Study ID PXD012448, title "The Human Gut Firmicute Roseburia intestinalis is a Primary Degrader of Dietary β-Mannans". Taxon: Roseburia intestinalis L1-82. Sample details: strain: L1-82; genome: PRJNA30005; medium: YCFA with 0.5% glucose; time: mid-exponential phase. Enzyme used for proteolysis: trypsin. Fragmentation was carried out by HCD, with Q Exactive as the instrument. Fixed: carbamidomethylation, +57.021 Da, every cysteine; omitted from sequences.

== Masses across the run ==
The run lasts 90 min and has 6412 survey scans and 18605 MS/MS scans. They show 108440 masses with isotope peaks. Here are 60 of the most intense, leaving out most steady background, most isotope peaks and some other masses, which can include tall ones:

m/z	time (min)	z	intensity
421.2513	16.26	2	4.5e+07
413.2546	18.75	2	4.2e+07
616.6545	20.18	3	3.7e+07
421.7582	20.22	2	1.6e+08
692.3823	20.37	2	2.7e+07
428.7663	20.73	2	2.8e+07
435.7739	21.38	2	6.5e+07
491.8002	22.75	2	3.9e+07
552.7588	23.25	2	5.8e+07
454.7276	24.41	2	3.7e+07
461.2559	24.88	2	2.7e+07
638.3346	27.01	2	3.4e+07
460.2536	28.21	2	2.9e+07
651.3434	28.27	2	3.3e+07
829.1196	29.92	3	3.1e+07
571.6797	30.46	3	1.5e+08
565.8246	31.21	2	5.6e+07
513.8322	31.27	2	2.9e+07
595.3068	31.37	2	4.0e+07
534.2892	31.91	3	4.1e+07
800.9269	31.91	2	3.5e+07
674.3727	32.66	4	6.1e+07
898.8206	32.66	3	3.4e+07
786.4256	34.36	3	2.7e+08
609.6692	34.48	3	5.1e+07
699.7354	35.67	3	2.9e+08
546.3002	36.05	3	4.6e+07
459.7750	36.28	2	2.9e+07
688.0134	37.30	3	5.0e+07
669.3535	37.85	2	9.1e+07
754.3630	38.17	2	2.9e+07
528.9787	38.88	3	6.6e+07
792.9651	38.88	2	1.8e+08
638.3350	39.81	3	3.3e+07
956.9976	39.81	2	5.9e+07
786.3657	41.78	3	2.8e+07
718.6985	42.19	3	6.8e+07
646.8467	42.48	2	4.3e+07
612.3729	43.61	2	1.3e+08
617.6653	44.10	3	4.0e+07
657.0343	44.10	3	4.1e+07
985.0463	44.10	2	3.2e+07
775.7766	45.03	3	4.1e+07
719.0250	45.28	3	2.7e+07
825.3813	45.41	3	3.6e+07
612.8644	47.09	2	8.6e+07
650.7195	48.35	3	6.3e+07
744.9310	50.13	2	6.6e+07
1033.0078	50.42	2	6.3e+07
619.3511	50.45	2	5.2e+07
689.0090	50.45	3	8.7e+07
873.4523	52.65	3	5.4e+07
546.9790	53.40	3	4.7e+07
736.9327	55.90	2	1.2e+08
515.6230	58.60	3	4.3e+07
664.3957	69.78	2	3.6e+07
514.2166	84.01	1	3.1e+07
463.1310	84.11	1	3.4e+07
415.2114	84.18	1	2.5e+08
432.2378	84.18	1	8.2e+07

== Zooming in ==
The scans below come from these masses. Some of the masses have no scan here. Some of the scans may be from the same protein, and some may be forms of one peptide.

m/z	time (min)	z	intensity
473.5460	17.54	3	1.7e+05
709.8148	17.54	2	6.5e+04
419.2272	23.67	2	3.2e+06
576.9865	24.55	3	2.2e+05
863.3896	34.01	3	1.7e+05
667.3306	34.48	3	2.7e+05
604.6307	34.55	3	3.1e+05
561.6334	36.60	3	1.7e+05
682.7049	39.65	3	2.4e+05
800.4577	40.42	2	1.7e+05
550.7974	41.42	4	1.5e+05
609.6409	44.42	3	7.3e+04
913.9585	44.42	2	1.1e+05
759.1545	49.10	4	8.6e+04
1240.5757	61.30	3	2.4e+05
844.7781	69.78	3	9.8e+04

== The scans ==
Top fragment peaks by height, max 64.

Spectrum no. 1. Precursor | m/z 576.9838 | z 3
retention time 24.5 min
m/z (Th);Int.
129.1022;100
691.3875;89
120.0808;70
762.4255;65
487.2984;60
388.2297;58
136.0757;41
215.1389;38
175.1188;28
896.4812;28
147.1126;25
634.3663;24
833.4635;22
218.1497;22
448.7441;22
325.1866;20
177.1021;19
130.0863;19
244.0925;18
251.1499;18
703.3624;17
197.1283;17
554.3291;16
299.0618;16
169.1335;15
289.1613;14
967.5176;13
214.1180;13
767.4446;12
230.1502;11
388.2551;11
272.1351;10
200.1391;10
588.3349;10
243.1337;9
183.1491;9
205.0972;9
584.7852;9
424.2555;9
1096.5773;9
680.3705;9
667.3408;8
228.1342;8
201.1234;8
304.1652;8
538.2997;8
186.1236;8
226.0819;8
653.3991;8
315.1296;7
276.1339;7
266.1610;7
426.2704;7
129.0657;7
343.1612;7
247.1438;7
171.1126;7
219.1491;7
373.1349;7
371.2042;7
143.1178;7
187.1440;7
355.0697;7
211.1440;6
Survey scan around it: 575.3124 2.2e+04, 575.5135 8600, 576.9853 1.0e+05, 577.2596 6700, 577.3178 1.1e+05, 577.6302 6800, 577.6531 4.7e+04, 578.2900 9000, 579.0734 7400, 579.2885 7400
Ranked matches:
* ELLHKYELDAEGIAK [90%]
Peak labels: 147.11 = y1; 218.15 = y2; 388.26 = y4; 588.33 = y6; 703.36 = y7; 243.13 = b2; 247.14 = b4++; 129.10 = y1-H2O; 130.09 = y1-NH3; 200.14 = y2-H2O; 201.12 = y2-NH3; 215.14 = a2; 136.08 = Imm-Y

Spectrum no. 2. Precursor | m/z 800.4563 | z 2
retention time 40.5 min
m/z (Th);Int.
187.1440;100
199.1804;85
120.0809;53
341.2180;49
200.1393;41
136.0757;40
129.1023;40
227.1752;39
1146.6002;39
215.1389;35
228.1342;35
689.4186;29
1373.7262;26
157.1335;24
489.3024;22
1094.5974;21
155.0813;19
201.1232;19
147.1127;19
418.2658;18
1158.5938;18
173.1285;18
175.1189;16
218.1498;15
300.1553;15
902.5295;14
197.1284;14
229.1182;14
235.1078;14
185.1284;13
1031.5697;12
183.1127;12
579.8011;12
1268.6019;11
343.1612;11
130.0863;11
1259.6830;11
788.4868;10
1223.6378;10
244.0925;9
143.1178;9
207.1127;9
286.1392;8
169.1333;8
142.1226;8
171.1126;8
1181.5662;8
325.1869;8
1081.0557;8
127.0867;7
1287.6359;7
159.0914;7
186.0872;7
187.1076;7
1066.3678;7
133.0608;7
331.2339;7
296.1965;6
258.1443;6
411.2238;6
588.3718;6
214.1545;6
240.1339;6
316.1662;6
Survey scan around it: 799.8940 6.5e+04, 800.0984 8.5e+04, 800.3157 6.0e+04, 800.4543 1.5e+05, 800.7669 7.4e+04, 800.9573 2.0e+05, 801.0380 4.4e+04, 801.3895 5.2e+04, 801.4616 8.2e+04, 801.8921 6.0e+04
Ranked matches:
* LINLDENVTVASIAK [99%]
Peak labels: 147.11 = y1; 218.15 = y2; 331.23 = y3; 418.27 = y4; 489.30 = y5; 588.37 = y6; 689.42 = y7; 788.49 = y8; 902.53 = y9; 1031.57 = y10; 1146.60 = y11; 1259.68 = y12; 1373.73 = y13; 227.18 = b2; 341.22 = b3; 129.10 = y1-H2O; 130.09 = y1-NH3; 200.14 = y2-H2O; 201.12 = y2-NH3; 199.18 = a2; 240.13 = int VAS-H2O; 258.14 = int VAS; 343.16 = int NLD

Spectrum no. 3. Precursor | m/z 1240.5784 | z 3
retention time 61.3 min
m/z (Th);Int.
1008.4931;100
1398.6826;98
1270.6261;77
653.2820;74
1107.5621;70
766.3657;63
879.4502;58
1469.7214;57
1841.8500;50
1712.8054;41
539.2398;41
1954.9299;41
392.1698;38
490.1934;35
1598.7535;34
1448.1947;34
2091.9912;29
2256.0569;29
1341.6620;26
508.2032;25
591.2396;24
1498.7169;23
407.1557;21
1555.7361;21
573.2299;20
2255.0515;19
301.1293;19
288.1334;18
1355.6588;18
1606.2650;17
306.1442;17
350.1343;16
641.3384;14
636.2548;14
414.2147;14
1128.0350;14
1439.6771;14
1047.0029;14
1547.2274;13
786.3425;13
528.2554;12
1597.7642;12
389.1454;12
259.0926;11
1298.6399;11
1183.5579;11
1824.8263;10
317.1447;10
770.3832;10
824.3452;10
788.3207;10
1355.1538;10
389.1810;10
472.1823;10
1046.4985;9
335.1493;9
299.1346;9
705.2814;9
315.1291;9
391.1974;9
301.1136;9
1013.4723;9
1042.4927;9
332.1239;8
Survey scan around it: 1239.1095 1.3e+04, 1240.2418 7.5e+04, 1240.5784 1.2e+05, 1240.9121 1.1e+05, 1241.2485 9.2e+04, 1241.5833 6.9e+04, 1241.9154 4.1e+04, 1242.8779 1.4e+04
Ranked matches:
* SDFGTTNTGENINIYHLENEAGAYVEILNFGCR via the M+1 peak [99%]
Peak labels: 335.15 = y2; 392.17 = y3; 539.24 = y4; 653.28 = y5; 766.37 = y6; 879.45 = y7; 1008.49 = y8; 1107.56 = y9; 1270.63 = y10; 1341.66 = y11; 1398.68 = y12; 1469.72 = y13; 1598.75 = y14; 1712.81 = y15; 1841.85 = y16; 1954.93 = y17; 2091.99 = y18; 1046.50 = y18++; 2255.05 = y19; 1128.04 = y19++; 1355.15 = y23++; 1448.19 = y25++; 1498.72 = y26++; 1555.74 = y27++; 1606.27 = y28++; 350.13 = b3; 407.16 = b4; 508.20 = b5; 824.35 = b8; 636.25 = y5-NH3; 1824.83 = y16-NH3; 1439.68 = y25-NH3++; 1547.23 = y27-NH3++; 332.12 = b3-H2O; 389.15 = b4-H2O; 490.19 = b5-H2O; 591.24 = b6-H2O; 705.28 = b7-H2O; 288.13 = int FGT-H2O; 299.13 = int TTN-H2O; 301.11 = int GEN; 301.13 = int YH; 306.14 = int FGT; 315.13 = int NEA; 317.14 = int TTN; 391.20 = int NIY; 414.21 = int IYH; 528.26 = int NIYH; 1047.00 = y18++ 13C; 1355.66 = y23++ 13C; 2256.06 = y19 13C

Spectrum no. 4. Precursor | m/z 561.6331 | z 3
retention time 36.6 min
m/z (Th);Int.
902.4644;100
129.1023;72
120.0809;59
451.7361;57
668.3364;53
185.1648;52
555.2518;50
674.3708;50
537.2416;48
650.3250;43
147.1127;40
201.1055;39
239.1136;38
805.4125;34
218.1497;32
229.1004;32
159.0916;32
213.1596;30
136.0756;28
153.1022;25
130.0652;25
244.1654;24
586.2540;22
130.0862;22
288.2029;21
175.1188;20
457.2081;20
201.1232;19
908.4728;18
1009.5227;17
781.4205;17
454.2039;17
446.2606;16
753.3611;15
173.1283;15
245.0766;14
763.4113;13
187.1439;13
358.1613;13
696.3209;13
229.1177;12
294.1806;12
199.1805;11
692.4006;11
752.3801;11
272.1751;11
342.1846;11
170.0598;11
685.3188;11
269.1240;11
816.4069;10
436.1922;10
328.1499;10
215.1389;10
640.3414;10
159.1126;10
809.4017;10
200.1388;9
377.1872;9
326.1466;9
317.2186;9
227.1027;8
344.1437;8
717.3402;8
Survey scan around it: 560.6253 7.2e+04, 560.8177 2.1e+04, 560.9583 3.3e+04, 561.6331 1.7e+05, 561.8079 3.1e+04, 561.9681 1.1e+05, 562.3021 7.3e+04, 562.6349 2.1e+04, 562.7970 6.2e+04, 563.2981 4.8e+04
Ranked matches:
* THSQTLLPMLDEVAK [99%]
Peak labels: 147.11 = y1; 218.15 = y2; 317.22 = y3; 159.11 = y3++; 446.26 = y4; 674.37 = y6; 805.41 = y7; 902.46 = y8; 451.74 = y8++; 239.11 = b2; 326.15 = b3; 454.20 = b4; 555.25 = b5; 668.34 = b6; 781.42 = b7; 129.10 = y1-H2O; 130.09 = y1-NH3; 200.14 = y2-H2O; 201.12 = y2-NH3; 436.19 = b4-H2O; 537.24 = b5-H2O; 269.12 = b5-H2O++; 650.33 = b6-H2O; 763.41 = b7-H2O; 640.34 = a6; 187.14 = int TL-CO; 201.11 = int PM-CO; 215.14 = int TL; 229.10 = int PM; 229.12 = int LD; 245.08 = int DE; 342.18 = int LPM; 344.14 = int DEV; 358.16 = int LDE; 457.21 = int PMLD; 586.25 = int PMLDE; 685.32 = int PMLDEV

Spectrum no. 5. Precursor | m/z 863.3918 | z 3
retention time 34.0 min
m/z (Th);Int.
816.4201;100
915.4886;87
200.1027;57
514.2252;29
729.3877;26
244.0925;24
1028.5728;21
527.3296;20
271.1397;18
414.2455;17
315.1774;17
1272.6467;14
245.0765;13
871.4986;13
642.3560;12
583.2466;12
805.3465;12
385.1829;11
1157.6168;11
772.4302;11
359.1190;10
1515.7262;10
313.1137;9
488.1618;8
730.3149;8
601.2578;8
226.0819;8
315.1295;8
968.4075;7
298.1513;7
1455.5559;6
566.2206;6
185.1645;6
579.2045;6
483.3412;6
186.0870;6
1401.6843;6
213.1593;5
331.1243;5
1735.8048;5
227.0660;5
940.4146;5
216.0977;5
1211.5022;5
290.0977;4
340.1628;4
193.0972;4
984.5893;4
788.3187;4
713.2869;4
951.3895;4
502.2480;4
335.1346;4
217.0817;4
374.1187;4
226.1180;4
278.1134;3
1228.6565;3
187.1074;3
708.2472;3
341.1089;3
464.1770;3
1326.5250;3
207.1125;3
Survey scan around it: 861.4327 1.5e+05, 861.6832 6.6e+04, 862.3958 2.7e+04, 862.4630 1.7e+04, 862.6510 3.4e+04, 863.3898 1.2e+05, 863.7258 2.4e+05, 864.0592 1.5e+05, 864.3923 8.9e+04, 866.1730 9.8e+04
Ranked matches: no peptide assigned

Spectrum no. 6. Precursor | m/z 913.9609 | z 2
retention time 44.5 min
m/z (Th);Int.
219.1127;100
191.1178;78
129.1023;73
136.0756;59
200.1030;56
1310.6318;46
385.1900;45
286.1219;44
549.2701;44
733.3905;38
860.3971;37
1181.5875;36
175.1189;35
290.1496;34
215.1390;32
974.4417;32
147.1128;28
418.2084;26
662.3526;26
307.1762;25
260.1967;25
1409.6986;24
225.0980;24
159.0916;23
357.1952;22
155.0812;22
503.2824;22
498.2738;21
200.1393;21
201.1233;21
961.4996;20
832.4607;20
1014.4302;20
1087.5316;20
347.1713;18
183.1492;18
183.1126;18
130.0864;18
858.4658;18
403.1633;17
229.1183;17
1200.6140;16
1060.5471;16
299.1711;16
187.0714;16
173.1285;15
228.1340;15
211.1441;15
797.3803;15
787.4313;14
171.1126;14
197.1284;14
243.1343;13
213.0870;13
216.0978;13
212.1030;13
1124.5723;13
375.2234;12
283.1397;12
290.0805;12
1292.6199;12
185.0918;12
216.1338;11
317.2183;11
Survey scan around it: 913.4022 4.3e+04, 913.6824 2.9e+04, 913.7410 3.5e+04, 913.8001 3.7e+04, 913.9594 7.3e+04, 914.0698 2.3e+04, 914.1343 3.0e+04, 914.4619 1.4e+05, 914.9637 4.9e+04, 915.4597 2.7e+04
Ranked matches:
* EIPGMVIINPSDDVEAK [90%]
Peak labels: 147.11 = y1; 860.40 = y8; 974.44 = y9; 1087.53 = y10; 1200.61 = y11; 243.13 = b2; 129.10 = y1-H2O; 130.09 = y1-NH3; 200.14 = y2-H2O; 201.12 = y2-NH3; 215.14 = a2

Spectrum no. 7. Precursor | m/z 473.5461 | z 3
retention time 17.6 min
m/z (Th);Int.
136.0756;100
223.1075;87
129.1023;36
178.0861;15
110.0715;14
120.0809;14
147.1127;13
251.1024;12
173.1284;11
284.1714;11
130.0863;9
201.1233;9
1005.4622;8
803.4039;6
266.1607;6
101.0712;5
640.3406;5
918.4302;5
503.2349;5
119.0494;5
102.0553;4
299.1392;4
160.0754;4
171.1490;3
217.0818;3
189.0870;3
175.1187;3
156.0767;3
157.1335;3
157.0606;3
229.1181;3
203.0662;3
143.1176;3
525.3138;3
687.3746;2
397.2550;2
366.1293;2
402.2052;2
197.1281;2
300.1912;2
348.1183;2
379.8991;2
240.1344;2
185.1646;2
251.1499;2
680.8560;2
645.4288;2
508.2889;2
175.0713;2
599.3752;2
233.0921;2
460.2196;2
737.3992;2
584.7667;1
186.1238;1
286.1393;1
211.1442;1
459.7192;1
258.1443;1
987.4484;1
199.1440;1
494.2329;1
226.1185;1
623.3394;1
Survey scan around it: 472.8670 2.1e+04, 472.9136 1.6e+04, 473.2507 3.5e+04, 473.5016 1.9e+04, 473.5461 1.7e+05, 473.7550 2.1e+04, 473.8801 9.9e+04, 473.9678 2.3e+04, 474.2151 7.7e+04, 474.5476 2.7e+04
Ranked matches:
* SYYSDYDQLHK [99%]
Peak labels: 147.11 = y1; 284.17 = y2; 397.26 = y3; 525.31 = y4; 640.34 = y5; 803.40 = y6; 402.21 = y6++; 918.43 = y7; 459.72 = y7++; 1005.46 = y8; 503.23 = y8++; 584.77 = y9++; 251.10 = b2; 129.10 = y1-H2O; 130.09 = y1-NH3; 266.16 = y2-H2O; 508.29 = y4-NH3; 987.45 = y8-H2O; 494.23 = y8-H2O++; 233.09 = b2-H2O; 223.11 = a2; 175.07 = int SD-CO; 203.07 = int SD; 251.15 = int LH; 348.12 = int YSD-H2O; 366.13 = int YSD; 101.07 = Imm-Q; 110.07 = Imm-H; 136.08 = Imm-Y

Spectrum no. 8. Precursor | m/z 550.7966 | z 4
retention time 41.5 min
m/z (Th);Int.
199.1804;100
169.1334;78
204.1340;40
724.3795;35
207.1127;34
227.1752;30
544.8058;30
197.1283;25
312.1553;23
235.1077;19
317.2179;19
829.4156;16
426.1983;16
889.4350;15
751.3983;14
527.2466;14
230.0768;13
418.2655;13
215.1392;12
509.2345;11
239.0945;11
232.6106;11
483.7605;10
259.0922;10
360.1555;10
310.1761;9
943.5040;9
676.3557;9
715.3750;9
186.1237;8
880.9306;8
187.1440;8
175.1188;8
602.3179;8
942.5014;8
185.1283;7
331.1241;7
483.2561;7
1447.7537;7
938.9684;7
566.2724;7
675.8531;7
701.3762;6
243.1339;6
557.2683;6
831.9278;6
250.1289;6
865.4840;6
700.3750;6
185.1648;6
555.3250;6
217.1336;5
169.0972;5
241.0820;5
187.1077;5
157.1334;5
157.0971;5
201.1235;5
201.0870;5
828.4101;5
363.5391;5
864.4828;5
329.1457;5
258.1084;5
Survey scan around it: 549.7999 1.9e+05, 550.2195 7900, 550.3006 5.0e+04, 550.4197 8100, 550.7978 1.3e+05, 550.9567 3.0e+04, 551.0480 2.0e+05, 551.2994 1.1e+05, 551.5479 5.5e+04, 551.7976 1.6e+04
Ranked matches:
* LIPVDNTPFDFRVMHTIGK [99%]
Peak labels: 204.13 = y2; 317.22 = y3; 418.27 = y4; 555.33 = y5; 544.81 = y9++; 363.54 = y9+++; 602.32 = y10++; 675.85 = y11++; 1447.75 = y12; 724.38 = y12++; 483.26 = y12+++; 831.93 = y14++; 889.44 = y15++; 938.97 = y16++; 227.18 = b2; 186.12 = y2-H2O; 187.11 = y2-NH3; 201.12 = y4-NH3++; 715.38 = y12-H2O++; 880.93 = y15-NH3++; 199.18 = a2; 169.13 = int PV-CO; 187.14 = int TI-CO; 197.13 = int PV; 215.14 = int TI; 230.08 = int DN; 312.16 = int PVD; 329.15 = int VDN; 331.12 = int DNT; 360.16 = int PFD; 426.20 = int PVDN; 527.25 = int PVDNT; 566.27 = int FDFR; 676.36 = y11++ 13C

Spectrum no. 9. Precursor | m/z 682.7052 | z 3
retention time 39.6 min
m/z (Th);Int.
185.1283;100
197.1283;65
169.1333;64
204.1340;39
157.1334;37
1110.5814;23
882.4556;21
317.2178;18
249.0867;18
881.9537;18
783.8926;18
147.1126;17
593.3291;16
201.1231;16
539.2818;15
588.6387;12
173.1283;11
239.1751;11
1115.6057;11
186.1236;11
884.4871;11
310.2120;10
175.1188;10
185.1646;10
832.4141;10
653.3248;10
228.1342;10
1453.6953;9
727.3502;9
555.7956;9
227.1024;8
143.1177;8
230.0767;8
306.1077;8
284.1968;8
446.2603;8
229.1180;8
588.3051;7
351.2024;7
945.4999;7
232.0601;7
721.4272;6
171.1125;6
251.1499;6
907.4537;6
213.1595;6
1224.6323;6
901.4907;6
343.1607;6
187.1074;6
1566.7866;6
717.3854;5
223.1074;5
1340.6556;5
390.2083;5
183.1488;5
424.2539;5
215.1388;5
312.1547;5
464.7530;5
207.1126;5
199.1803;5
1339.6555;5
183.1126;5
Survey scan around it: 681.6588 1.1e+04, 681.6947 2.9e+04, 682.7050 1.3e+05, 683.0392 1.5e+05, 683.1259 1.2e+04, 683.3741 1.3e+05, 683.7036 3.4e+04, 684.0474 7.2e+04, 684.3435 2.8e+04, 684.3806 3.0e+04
Ranked matches:
* LAVPVINDNPEYKFEIGK [99%]
Peak labels: 147.11 = y1; 204.13 = y2; 317.22 = y3; 446.26 = y4; 593.33 = y5; 721.43 = y6; 884.49 = y7; 1110.58 = y9; 555.80 = y9++; 1224.63 = y10; 1339.66 = y11; 1453.70 = y12; 727.35 = y12++; 1566.79 = y13; 783.89 = y13++; 881.95 = y15++; 588.31 = y15+++; 185.13 = b2; 284.20 = b3; 186.12 = y2-H2O; 187.11 = y2-NH3; 157.13 = a2; 143.12 = int AV-CO; 169.13 = int VP-CO; 171.11 = int AV; 185.16 = int VI-CO; 197.13 = int VP; 213.16 = int VI; 227.10 = int PE; 228.13 = int IN; 230.08 = int ND; 310.21 = int PVI; 343.16 = int IND; 424.25 = int PVIN; 539.28 = int PVIND; 653.32 = int PVINDN; 588.64 = y15+++ 13C; 882.46 = y15++ 13C; 1340.66 = y11 13C

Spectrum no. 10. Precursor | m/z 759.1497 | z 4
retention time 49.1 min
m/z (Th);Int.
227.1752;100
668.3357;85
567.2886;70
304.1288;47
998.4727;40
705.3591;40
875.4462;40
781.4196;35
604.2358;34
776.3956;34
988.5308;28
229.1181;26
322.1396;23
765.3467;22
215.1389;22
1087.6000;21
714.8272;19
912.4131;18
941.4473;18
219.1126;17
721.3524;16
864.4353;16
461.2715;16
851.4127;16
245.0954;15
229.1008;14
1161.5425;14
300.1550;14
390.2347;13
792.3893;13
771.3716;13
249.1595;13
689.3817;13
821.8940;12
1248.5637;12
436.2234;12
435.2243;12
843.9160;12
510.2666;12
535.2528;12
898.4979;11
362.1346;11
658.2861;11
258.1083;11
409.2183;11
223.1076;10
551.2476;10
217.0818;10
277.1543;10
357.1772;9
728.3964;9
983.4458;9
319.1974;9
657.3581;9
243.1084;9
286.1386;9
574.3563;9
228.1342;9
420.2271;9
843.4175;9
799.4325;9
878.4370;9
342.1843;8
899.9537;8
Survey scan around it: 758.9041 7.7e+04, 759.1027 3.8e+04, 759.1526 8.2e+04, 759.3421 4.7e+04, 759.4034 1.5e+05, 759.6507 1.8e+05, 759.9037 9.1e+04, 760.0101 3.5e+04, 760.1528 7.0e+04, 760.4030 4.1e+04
Ranked matches:
* ESYGNALAELGKEKEN(deam)LVVLDADLAAATK [50%]
* ESYGNALAELGKEKENLVVLDADLAAATK via the M+1 peak [35%]
A deamidated peptide is hard to tell from a heavier isotope of the unmodified one.
Peak labels, assuming the first: 319.20 = y3; 390.23 = y4; 461.27 = y5; 574.36 = y6; 689.38 = y7; 875.45 = y9; 988.53 = y10; 1087.60 = y11; 217.08 = b2; 362.13 = b3-H2O; 604.24 = b6-H2O

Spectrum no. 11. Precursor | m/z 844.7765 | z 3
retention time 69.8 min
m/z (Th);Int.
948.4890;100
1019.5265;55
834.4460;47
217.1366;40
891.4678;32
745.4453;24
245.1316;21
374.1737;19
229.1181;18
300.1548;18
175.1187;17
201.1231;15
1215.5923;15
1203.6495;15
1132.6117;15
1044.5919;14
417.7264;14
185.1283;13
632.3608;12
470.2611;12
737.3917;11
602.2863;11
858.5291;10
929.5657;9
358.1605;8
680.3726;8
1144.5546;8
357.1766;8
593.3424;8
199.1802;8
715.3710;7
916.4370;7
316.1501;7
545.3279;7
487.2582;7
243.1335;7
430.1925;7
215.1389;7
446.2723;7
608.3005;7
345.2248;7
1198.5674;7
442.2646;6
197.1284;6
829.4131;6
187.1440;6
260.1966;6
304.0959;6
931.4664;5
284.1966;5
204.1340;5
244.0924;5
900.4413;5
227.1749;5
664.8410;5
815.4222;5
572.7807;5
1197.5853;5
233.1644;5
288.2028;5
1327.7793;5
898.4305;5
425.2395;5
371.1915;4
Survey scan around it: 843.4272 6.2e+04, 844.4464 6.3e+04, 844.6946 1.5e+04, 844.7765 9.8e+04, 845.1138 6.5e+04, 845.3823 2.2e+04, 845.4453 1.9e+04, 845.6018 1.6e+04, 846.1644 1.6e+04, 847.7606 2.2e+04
Ranked matches:
* MIELDLNSIDAIAIAGGPGSFTGLR via the M+1 peak [99%]
Peak labels: 175.12 = y1; 288.20 = y2; 345.22 = y3; 446.27 = y4; 593.34 = y5; 680.37 = y6; 737.39 = y7; 834.45 = y8; 417.73 = y8++; 891.47 = y9; 948.49 = y10; 1019.53 = y11; 1132.61 = y12; 1203.65 = y13; 245.13 = b2; 374.17 = b3; 487.26 = b4; 602.29 = b5; 715.37 = b6; 829.41 = b7; 916.44 = b8; 1144.55 = b10; 1215.59 = b11; 931.47 = y10-NH3; 898.43 = b8-H2O; 1197.59 = b11-H2O; 1198.57 = b11-NH3; 217.14 = a2; 185.13 = int AI; 201.12 = int SI; 215.14 = int IE-CO; 229.12 = int LD; 243.13 = int IE; 300.15 = int IDA; 316.15 = int SID; 358.16 = int ELD; 371.19 = int DAIA; 430.19 = int DLNS

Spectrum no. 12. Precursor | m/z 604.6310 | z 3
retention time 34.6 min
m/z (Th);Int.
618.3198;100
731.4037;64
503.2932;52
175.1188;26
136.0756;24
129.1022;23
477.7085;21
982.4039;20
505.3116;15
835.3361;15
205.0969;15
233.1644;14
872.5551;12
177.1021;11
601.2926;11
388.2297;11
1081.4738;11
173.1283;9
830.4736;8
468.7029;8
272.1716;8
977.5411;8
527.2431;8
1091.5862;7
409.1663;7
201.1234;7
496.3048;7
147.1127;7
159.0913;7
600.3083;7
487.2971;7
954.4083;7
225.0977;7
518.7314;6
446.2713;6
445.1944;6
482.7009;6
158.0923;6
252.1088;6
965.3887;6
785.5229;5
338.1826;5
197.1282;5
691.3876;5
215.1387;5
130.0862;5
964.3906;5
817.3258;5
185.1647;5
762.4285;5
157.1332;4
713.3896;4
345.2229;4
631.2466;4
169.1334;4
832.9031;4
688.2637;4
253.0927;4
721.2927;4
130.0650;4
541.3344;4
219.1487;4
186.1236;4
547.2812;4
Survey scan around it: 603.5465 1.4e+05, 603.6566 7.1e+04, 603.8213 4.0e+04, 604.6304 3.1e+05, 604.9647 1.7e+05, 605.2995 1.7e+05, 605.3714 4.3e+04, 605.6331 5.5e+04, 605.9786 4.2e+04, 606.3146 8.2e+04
Ranked matches:
* FGTYDHNFVIN(deam)GTGLR [99%]
Peak labels: 175.12 = y1; 345.22 = y3; 446.27 = y4; 503.29 = y5; 618.32 = y6; 731.40 = y7; 830.47 = y8; 977.54 = y9; 1091.59 = y10; 832.90 = y15++; 205.10 = b2; 721.29 = b6; 835.34 = b7; 982.40 = b8; 1081.47 = b9; 158.09 = y1-NH3; 600.31 = y6-H2O; 601.29 = y6-NH3; 713.39 = y7-H2O; 817.33 = b7-H2O; 409.17 = b7-H2O++; 964.39 = b8-H2O; 482.70 = b8-H2O++; 177.10 = a2; 954.41 = a8; 225.10 = int DH-CO; 252.11 = int HN; 253.09 = int DH; 136.08 = Imm-Y; 965.39 = b8-H2O 13C

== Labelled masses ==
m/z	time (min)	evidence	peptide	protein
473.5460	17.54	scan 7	SYYSDYDQLHK	mro
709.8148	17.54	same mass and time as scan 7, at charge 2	SYYSDYDQLHK	mro
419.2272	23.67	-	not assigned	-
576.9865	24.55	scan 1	ELLHKYELDAEGIAK	1-deoxy-D-xylulose-5-phosphate synthase (A0AAQ2Z6S1)
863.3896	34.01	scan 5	not assigned	-
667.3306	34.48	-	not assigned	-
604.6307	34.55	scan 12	FGTYDHNFVIN(deam)GTGLR	mro
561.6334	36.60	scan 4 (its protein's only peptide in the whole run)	THSQTLLPMLDEVAK	yeaZ (rests on one peptide)
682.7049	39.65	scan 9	LAVPVINDNPEYKFEIGK	1-deoxy-D-xylulose-5-phosphate synthase (A0AAQ2Z6S1)
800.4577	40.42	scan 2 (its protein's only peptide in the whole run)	LINLDENVTVASIAK	gyrA (rests on one peptide)
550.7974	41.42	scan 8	LIPVDNTPFDFRVMHTIGK	mro
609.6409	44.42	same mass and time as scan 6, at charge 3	EIPGMVIINPSDDVEAK	1-deoxy-D-xylulose-5-phosphate synthase (A0AAQ2Z6S1)
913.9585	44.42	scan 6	EIPGMVIINPSDDVEAK	1-deoxy-D-xylulose-5-phosphate synthase (A0AAQ2Z6S1)
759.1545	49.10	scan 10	ESYGNALAELGKEKEN(deam)LVVLDADLAAATK (uncertain)	1-deoxy-D-xylulose-5-phosphate synthase (A0AAQ2Z6S1)
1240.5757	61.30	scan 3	SDFGTTNTGENINIYHLENEAGAYVEILNFGCR via the M+1 peak	mro
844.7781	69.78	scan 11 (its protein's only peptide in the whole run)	MIELDLNSIDAIAIAGGPGSFTGLR via the M+1 peak	yeaZ (rests on one peptide)

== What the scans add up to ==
- Scans 1, 6, 9 and 10: 4 peptides of 1-deoxy-D-xylulose-5-phosphate synthase (dxs_2, A0AAQ2Z6S1). These scans cover residues 11-39, 132-148, 168-185 and 292-306 of its 315 residues.
- Scans 3, 7, 8 and 12: 4 peptides of Aldose 1-epimerase (mro, C7G5G5). These scans cover residues 6-38 and 214-259 of its 345 residues.
- Scans 4 and 11: 2 peptides of Universal bacterial protein YeaZ (yeaZ, C7GF42). These scans cover residues 38-77 of its 238 residues.